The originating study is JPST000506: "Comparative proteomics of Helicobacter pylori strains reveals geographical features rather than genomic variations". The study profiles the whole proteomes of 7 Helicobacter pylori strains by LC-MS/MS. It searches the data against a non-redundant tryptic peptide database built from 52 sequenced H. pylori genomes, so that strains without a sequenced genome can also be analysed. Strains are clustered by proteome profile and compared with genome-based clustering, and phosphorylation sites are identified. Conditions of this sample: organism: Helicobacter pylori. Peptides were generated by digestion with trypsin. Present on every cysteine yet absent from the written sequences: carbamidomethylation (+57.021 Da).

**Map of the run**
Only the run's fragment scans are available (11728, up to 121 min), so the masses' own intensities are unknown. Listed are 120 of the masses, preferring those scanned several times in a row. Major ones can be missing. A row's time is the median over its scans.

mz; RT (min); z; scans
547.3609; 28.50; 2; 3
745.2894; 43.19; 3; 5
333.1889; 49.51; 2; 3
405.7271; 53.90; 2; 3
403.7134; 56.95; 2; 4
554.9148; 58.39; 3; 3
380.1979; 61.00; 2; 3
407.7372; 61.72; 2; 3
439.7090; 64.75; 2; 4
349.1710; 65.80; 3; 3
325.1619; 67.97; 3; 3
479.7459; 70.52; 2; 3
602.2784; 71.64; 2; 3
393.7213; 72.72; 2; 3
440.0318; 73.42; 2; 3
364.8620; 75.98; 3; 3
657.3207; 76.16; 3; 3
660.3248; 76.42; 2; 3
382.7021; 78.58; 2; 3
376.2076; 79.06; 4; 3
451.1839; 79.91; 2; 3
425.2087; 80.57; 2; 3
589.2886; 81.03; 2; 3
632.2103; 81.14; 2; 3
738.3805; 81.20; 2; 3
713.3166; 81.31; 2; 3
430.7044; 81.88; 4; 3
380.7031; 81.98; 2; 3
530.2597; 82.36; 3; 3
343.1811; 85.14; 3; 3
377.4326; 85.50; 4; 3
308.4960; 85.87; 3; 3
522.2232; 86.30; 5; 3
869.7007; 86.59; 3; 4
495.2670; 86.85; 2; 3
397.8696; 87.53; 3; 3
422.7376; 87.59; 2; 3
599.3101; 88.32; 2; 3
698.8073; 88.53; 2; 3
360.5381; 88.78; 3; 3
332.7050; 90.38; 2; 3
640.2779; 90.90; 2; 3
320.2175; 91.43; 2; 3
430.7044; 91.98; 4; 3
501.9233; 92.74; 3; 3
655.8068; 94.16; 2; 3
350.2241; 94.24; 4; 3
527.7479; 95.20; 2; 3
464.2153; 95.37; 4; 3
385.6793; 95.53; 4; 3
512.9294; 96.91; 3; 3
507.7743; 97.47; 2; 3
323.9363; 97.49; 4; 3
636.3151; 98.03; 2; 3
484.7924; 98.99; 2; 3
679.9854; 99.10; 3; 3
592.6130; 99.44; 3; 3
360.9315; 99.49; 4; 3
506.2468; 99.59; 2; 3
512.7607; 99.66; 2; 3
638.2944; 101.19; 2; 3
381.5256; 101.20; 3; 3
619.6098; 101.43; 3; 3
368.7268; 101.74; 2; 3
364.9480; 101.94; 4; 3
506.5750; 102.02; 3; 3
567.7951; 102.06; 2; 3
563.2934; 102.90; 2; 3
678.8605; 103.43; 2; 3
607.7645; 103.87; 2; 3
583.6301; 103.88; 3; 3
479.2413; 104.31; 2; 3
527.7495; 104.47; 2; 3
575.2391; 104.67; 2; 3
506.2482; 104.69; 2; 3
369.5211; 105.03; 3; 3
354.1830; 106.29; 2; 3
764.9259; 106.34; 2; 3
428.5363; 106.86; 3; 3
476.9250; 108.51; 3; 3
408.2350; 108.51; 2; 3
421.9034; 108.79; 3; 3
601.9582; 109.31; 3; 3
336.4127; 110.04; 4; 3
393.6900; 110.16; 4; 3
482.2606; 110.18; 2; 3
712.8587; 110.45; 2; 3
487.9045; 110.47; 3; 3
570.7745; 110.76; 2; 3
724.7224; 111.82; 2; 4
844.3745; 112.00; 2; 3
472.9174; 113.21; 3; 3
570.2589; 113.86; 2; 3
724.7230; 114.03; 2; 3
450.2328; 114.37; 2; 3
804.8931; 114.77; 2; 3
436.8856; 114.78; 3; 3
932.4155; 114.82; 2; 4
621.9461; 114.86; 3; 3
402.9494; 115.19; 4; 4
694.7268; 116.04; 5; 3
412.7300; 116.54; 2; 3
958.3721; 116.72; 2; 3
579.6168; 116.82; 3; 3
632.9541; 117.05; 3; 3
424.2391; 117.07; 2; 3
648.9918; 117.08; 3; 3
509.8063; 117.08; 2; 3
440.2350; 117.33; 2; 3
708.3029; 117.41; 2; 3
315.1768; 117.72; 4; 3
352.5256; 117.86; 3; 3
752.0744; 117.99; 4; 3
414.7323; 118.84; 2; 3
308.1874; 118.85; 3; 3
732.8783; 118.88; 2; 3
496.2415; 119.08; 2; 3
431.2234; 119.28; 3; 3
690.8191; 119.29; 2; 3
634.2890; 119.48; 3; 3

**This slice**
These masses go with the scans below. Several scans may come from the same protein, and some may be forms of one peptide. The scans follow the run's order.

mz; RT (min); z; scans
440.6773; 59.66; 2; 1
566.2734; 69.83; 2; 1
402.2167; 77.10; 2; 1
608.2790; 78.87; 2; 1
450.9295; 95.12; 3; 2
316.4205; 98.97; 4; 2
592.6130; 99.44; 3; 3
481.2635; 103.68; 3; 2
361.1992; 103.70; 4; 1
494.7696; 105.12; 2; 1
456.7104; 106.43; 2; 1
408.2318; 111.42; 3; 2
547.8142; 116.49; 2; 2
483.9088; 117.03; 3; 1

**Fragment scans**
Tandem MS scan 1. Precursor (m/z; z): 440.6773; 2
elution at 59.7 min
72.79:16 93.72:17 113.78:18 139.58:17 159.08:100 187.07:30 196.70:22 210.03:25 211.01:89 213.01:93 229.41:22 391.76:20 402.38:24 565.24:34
Putative peptide: DAEGMSDR
Estimated probability: 0.90
Source protein: Sensor histidine kinase CheAY (cheAY, O25153)
Peak labels:
y5 565.24
b2 187.07
a2 159.08

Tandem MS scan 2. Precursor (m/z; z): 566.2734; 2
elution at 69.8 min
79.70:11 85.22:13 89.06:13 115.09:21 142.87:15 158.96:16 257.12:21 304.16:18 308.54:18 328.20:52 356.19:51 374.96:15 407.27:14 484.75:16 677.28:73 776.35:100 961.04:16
Putative peptide: AAGGVVSGNDER
Estimated probability: 0.90
Source protein: ATP-dependent zinc metalloprotease FtsH (ftsH, P71408)
Peak labels:
y2 304.16
y6 677.28
y7 776.35
b4 257.12
b5 356.19
a2 115.09
a5 328.20

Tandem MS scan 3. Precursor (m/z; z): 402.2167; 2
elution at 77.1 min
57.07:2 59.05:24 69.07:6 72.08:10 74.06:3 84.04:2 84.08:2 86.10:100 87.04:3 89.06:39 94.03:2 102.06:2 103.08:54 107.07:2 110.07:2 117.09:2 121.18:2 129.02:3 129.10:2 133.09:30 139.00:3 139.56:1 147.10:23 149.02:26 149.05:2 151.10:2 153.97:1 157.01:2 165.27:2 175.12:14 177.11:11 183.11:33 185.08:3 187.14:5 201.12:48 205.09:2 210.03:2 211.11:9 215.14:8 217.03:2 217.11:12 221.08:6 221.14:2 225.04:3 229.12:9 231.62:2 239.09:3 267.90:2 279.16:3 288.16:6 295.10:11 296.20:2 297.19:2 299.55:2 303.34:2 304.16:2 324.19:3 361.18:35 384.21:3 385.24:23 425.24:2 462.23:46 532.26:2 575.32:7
Putative peptide: EVITGER
Estimated probability: 0.95
Source protein: ATP-dependent zinc metalloprotease FtsH (ftsH, P71408)
Peak labels:
y1 175.12
y2 304.16
y3 361.18
y4 462.23
y4^2 231.62
y5 575.32
y5^2 288.16
b2 229.12
y5-18^2 279.16
b2-18 211.11
b3-18 324.19
b4-18 425.24
a1 102.06
a2 201.12
int(IT-28) 187.14
int(IT) 215.14
imm V 72.08
imm T 74.06
imm E-18 84.04
imm L/I 86.10

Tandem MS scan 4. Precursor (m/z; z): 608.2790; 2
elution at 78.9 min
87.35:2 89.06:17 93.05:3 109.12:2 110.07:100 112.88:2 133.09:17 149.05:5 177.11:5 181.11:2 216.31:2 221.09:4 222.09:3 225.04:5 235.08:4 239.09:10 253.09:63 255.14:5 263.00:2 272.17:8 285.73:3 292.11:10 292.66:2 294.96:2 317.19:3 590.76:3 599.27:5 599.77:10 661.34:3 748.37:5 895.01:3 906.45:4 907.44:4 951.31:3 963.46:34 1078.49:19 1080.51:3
Putative peptide: HDGGTSFNQPR
Estimated probability: 0.99
Source protein: TonB-dependent receptor (F7218_02900, A0A7K1P045)
Peak labels:
y2 272.17
y5 661.34
y6 748.37
y8 906.45
y9 963.46
y10 1078.49
b2 253.09
y2-17 255.14
b2-18 235.08
b3-18 292.11
parent-18^2 599.27
parent-17^2 599.77
imm H 110.07

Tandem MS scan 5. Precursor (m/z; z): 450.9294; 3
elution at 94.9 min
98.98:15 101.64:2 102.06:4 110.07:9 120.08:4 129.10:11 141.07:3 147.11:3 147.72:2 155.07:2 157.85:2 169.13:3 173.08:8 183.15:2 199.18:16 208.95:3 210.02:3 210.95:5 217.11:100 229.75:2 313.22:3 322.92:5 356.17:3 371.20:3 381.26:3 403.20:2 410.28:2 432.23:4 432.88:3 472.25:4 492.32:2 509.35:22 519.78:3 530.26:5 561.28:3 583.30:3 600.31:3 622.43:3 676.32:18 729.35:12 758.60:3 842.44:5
Putative peptide: KIAPVIEQTSHK
Estimated probability: 0.99
Source protein: Beta sliding clamp (EC547_06950, A0AB37UY41)
Peak labels:
y1 147.11
y3 371.20
y4 472.25
y5 600.31
y6 729.35
y7 842.44
y9^2 519.78
b3 313.22
b4 410.28
b5 509.35
b6 622.43
y1-18 129.10
y6-18^2 356.17
b5-17 492.32
imm E 102.06
imm H 110.07

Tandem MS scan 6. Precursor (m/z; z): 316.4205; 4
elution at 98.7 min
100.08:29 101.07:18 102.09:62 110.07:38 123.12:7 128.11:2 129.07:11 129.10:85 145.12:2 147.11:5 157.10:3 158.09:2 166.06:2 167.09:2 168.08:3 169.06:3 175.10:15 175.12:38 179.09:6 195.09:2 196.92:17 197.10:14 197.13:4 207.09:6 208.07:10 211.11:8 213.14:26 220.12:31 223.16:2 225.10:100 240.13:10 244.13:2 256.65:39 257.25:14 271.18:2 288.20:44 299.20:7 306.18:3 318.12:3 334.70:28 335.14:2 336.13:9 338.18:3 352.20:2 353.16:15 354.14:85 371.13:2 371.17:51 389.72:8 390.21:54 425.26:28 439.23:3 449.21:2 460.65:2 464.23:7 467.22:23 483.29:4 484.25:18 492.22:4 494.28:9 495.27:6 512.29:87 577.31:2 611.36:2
Putative peptide: SHEIQGVSHIR
Estimated probability: 0.65
Alternatives: SHELQGVSHIR [0.30]
Leucine and isoleucine cannot be told apart here.
Source protein: RloF (AM496_06610, A0ABD4B410)
Peak labels for the first candidate:
y1 175.12
y2 288.20
y3 425.26
y3^2 213.14
y4 512.29
y4^2 256.65
y5 611.36
y5^2 306.18
y6^2 334.70
b2 225.10
b3 354.14
b4 467.22
y1-17 158.09
y2-17 271.18
y4-18 494.28
y4-17 495.27
y7-18^2 389.72
y7-17^2 390.21
b2-18 207.09
b3-18 336.13
b4-18 449.21
a2 197.10
a4 439.23
int(GV-28) 129.10
int(GV) 157.10
int(GVS) 244.13
int(SHI) 338.18
imm Q 101.07
imm H 110.07

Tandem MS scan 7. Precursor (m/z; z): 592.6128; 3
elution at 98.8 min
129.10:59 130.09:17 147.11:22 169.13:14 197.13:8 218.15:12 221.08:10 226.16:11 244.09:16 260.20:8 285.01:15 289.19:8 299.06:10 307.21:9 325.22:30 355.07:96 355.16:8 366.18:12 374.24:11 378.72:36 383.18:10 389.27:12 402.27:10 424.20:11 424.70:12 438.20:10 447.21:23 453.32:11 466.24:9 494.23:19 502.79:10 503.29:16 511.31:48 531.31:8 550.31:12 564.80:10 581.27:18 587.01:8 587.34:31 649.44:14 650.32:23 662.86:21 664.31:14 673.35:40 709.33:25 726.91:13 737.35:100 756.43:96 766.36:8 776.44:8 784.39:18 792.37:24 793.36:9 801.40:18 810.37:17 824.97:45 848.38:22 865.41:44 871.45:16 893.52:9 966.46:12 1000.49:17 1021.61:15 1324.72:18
Putative peptide: GADIHSQTTQSM[Oxidation]ENIK
Estimated probability: 0.99
Source protein: RutC family protein HP_0944 (HP_0944, O25598) (or a close relative)
Peak labels:
y1 147.11
y2 260.20
y3 374.24
y4 503.29
y5 650.32
y6 737.35
y7 865.41
y8 966.46
b3 244.09
b5 494.23
b6 581.27
b7 709.33
b7^2 355.16
b8 810.37
y1-18 129.10
y1-17 130.09
y6-64 673.35
y7-17 848.38
y7-18^2 424.20
b8-18 792.37
b9-18^2 447.21
a5 466.24
int(DIH) 366.18
Another precursor seems to contribute: KPVKPVKEDPQELAAK [z=3] - y2 218.15, b2 226.16, y3 289.19, b3 325.22, y4 402.27, b4 453.32, y5 531.31, b6 649.44, y7 756.43, y9 1000.49, y12 1324.72

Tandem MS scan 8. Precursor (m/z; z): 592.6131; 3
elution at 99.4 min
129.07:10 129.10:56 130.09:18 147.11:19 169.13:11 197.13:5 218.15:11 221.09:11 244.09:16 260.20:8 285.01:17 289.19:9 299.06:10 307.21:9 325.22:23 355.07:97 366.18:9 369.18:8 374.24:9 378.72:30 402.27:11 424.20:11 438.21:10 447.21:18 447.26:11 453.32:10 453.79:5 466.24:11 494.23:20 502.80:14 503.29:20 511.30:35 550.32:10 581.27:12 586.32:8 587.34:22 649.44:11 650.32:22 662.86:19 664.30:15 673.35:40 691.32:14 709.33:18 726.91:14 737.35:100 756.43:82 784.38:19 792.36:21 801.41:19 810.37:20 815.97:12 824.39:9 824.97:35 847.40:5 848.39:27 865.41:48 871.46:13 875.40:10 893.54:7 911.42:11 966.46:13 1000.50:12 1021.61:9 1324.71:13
Same precursor as scan 7. The peaks in common include scan 7's y1, y2, y3, y4, y5, y6, y7 and y8.
Putative peptide: GADIHSQTTQSM[Oxidation]ENIK
Estimated probability: 0.99
Source protein: RutC family protein HP_0944 (HP_0944, O25598) (or a close relative)
Peak labels:
y1 147.11
y2 260.20
y3 374.24
y4 503.29
y5 650.32
y6 737.35
y6^2 369.18
y7 865.41
y8 966.46
y14^2 824.39
b2 129.07
b3 244.09
b5 494.23
b6 581.27
b7 709.33
b8 810.37
b9 911.42
y1-18 129.10
y1-17 130.09
y5-64 586.32
y6-64 673.35
y7-64 801.41
y7-18 847.40
y7-17 848.39
y7-18^2 424.20
b7-18 691.32
b8-18 792.36
b9-18^2 447.21
a5 466.24
int(DIH) 366.18
Another precursor seems to contribute: KPVKPVKEDPQELAAK [z=3] - y2 218.15, y3 289.19, b3 325.22, y4 402.27, b4 453.32, b6 649.44, y7 756.43, y8 871.46, y9 1000.50, b9 1021.61, y12 1324.71

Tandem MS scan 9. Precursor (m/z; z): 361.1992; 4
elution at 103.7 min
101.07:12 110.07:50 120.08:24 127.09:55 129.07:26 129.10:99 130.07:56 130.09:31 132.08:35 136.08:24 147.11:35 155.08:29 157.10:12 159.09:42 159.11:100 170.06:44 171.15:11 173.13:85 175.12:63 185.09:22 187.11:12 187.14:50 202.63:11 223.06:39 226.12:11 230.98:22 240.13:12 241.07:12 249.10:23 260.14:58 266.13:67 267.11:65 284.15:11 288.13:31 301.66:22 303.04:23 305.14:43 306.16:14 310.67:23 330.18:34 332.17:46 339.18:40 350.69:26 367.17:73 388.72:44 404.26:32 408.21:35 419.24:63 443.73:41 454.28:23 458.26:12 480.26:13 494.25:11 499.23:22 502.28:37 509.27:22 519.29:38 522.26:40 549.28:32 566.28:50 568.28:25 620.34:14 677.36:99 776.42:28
Putative peptide: HQTLSVVGTDTKR
Estimated probability: 0.99
Source protein: Beta sliding clamp (EC547_06950, A0AB37UY41)
Peak labels:
y1 175.12
y3 404.26
y3^2 202.63
y4 519.29
y5 620.34
y5^2 310.67
y6 677.36
y6^2 339.18
y7 776.42
y7^2 388.72
b2 266.13
b3 367.17
b4 480.26
b5^2 284.15
y5-18^2 301.66
y6-18^2 330.18
b2-17 249.10
b5-18 549.28
imm Q 101.07
imm H 110.07

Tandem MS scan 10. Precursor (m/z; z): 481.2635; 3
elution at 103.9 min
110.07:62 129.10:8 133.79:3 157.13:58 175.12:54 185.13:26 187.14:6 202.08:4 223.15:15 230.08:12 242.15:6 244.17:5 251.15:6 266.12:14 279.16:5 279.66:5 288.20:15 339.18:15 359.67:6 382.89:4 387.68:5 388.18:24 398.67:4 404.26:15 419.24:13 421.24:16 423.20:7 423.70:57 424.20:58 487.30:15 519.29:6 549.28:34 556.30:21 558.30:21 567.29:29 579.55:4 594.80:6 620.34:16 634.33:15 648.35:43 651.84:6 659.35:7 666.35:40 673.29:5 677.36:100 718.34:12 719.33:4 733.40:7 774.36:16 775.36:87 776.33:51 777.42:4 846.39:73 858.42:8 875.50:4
Same neutral mass as scan 9, at another charge and at about the same time. Recurring here: scan 9's b2, y1, y3, y4, y5, y6 and y6^2.
Putative peptide: HQTLSVVGTDTKR
Estimated probability: 0.99
Source protein: Beta sliding clamp (EC547_06950, A0AB37UY41)
Peak labels:
y1 175.12
y3 404.26
y4 519.29
y5 620.34
y6 677.36
y6^2 339.18
y8 875.50
b2 266.12
b5 567.29
b6 666.35
b12^2 634.33
y6-18 659.35
b5-18 549.28
b6-18 648.35
imm H 110.07

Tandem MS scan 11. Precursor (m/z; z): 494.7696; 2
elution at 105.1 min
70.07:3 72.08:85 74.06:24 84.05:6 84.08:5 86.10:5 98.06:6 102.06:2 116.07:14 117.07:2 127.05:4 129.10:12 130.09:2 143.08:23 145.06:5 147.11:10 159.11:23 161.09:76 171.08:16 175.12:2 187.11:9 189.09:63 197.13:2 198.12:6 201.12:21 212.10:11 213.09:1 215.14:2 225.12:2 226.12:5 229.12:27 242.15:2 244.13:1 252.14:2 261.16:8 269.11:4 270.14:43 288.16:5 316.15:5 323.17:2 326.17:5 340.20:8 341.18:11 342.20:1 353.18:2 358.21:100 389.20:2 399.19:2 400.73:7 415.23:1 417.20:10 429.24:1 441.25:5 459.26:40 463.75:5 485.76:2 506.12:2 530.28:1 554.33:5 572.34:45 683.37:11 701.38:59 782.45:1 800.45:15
Putative peptide: TSVEITPNK
Estimated probability: 0.99
Source protein: Disulfide bond formation protein B (F7218_05750, A0A7K1P163)
Peak labels:
y1 147.11
y2 261.16
y3 358.21
y4 459.26
y5 572.34
y6 701.38
y7 800.45
y7^2 400.73
b2 189.09
b3 288.16
b4 417.20
b5 530.28
y1-18 129.10
y1-17 130.09
y2-17 244.13
y3-18 340.20
y3-17 341.18
y4-18 441.25
y5-18 554.33
y6-18 683.37
y7-18 782.45
b2-18 171.08
b3-18 270.14
b4-18 399.19
a1 74.06
a2 161.09
a4 389.20
parent-18^2 485.76
int(SV-28) 159.11
int(SV) 187.11
int(IT-18) 197.13
int(VE-28) 201.12
int(PN) 212.10
int(IT) 215.14
int(VE) 229.12
int(SVE) 316.15
int(SVEI) 429.24
imm P 70.07
imm V 72.08
imm E-18 84.05
imm K-17 84.08
imm L/I 86.10
imm E 102.06

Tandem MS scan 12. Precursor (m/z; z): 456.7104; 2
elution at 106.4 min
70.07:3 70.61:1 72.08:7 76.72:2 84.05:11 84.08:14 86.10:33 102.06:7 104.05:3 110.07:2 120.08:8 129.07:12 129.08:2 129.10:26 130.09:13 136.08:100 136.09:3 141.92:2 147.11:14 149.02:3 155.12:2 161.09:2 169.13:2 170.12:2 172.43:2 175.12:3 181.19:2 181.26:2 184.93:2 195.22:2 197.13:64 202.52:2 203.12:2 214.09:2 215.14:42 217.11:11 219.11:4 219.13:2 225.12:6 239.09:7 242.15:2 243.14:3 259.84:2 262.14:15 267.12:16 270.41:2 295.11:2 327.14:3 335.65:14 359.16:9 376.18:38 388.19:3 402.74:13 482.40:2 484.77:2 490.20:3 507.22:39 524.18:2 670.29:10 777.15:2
Putative peptide: EIYMNDK
Estimated probability: 0.98
Source protein: Outer-membrane lipoprotein carrier protein (lolA, A0A238GVL4)
Peak labels:
y1 147.11
y2 262.14
y3 376.18
y4 507.22
y5 670.29
y5^2 335.65
b2 243.14
y1-18 129.10
y1-17 130.09
y3-17 359.16
y4-17 490.20
y5-17^2 327.14
b2-18 225.12
b3-18 388.19
a1 102.06
a2 215.14
int(YM-28) 267.12
int(YM) 295.11
imm E-18 84.05
imm K-17 84.08
imm L/I 86.10
imm M 104.05
imm Y 136.08

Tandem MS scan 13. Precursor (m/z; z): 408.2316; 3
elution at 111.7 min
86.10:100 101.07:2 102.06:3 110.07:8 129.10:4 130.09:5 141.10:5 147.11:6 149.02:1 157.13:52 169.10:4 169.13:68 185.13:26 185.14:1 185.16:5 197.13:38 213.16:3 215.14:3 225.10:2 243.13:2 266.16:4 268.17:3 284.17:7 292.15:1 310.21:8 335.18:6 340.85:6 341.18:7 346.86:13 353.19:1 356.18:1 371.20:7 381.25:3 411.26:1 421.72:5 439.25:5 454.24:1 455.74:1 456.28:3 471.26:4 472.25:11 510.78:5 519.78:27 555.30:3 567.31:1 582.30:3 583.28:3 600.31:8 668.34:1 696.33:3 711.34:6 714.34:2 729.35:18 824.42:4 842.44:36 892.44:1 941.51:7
Compared with scan 5, this peptide measures about 128.09 Da lighter. Shared peaks include scan 5's y1, y3, y4, y5, y6, y7 and y9^2. Shifted by that mass: that scan's b3 to 185.13 (b2 here), b5 to 381.25 (b4 here).
Putative peptide: IAPVIEQTSHK
Estimated probability: 0.99
Source protein: Beta sliding clamp (EC547_06950, A0AB37UY41)
Peak labels:
y1 147.11
y2 284.17
y3 371.20
y4 472.25
y5 600.31
y6 729.35
y7 842.44
y7^2 421.72
y8 941.51
y8^2 471.26
y9^2 519.78
y9^3 346.86
y10^2 555.30
b2 185.13
b4 381.25
y1-18 129.10
y1-17 130.09
y2-18 266.16
y3-18 353.19
y4-18 454.24
y5-18 582.30
y5-17 583.28
y5-17^2 292.15
y6-18 711.34
y6-18^2 356.18
y7-18 824.42
y9-18^2 510.78
a2 157.13
int(AP-28) 141.10
int(AP) 169.10
int(PV-28) 169.13
int(VI-28) 185.16
int(PV) 197.13
int(VI) 213.16
int(IE-28) 215.14
int(SH) 225.10
int(IE) 243.13
int(APV) 268.17
int(PVI) 310.21
int(PVIE) 439.25
int(PVIEQ) 567.31
imm L/I 86.10
imm Q 101.07
imm E 102.06
imm H 110.07

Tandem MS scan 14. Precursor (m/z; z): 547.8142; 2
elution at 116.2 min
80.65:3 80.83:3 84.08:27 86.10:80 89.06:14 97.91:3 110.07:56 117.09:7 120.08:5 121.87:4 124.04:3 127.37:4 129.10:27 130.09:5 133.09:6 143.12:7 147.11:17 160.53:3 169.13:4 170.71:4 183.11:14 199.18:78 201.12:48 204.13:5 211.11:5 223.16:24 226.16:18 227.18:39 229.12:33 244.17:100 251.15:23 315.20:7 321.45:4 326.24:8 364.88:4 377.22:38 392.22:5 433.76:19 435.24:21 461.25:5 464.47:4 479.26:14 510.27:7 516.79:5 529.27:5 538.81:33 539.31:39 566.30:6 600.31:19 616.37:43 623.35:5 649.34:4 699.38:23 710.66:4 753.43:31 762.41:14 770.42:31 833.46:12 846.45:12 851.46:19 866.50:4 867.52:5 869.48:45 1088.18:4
Putative peptide: EVIHSTLAPK
Estimated probability: 0.99
Source protein: RutC family protein HP_0944 (HP_0944, O25598) (or a close relative)
Peak labels:
y1 147.11
y2 244.17
y3 315.20
y6 616.37
y7 753.43
y7^2 377.22
y8^2 433.76
b2 229.12
b4 479.26
b5 566.30
b8 851.46
y1-18 129.10
y1-17 130.09
y2-18 226.16
b2-18 211.11
b4-18 461.25
b6-18 649.34
b8-18 833.46
a2 201.12
parent-18^2 538.81
int(IH-28) 223.16
int(IH) 251.15
imm K-17 84.08
imm L/I 86.10
imm H 110.07
parent-18^2 isotope 539.31
Another precursor seems to contribute: LIVAVAHSSAK [z=2] - b2 227.18, b3 326.24, y4 392.22, y5 529.27, y6 600.31, y7 699.38, y8 770.42, y9 869.48

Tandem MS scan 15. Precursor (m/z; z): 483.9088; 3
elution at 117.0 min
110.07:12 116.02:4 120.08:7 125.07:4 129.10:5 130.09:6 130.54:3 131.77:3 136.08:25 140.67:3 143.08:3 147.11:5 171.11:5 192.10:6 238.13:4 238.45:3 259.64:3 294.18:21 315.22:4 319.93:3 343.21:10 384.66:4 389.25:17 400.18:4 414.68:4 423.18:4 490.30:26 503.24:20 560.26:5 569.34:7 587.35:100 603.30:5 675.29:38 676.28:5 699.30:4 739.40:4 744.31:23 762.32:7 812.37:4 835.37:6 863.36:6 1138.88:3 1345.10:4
Putative peptide: RSVCGDSTPTLTR
Estimated probability: 0.99
Source protein: RloF (AM496_06610, A0ABD4B410)
Peak labels:
y3 389.25
y4 490.30
y5 587.35
y5^2 294.18
b3 343.21
b4 503.24
b5 560.26
b6 675.29
b7 762.32
b8 863.36
y5-18 569.34
b7-18 744.31
b8-18^2 423.18
a3 315.22
a8 835.37

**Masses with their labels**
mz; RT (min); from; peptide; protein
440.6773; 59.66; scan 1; DAEGMSDR; cheAY
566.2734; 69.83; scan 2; AAGGVVSGNDER; ftsH
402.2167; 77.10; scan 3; EVITGER; ftsH
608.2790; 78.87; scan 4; HDGGTSFNQPR; TonB-dependent receptor (A0A7K1P045)
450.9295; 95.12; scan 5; KIAPVIEQTSHK; Beta sliding clamp (A0AB37UY41)
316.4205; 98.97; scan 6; SHEIQGVSHIR (I or L uncertain); RloF (A0ABD4B410)
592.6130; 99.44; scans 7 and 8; GADIHSQTTQSM[Oxidation]ENIK; HP_0944 (or a close relative)
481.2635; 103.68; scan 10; HQTLSVVGTDTKR; Beta sliding clamp (A0AB37UY41)
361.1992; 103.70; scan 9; HQTLSVVGTDTKR; Beta sliding clamp (A0AB37UY41)
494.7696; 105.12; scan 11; TSVEITPNK; Disulfide bond formation protein B (A0A7K1P163)
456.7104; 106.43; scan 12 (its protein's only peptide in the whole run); EIYMNDK; lolA (rests on one peptide)
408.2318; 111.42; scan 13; IAPVIEQTSHK; Beta sliding clamp (A0AB37UY41)
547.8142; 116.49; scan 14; EVIHSTLAPK; HP_0944 (or a close relative)
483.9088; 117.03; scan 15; RSVCGDSTPTLTR; RloF (A0ABD4B410)

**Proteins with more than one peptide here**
- Scans 2 and 3: 2 peptides of ATP-dependent zinc metalloprotease FtsH (ftsH, P71408). These scans cover residues 279-290 and 600-606 of its 632 residues.
- Scans 5, 9, 10 and 13: 3 peptides of Beta sliding clamp (EC547_06950, A0AB37UY41). These scans cover residues 140-151 and 165-177 of its 374 residues.
- Scans 6 and 15: 2 peptides of RloF (AM496_06610, A0ABD4B410). These scans cover residues 139-149 and 371-383 of its 681 residues.
- Scans 7, 8 and 14: 2 peptides of RutC family protein HP_0944 (HP_0944, O25598). These scans cover residues 3-12 and 44-59 of its 125 residues. Each could also come from a close relative.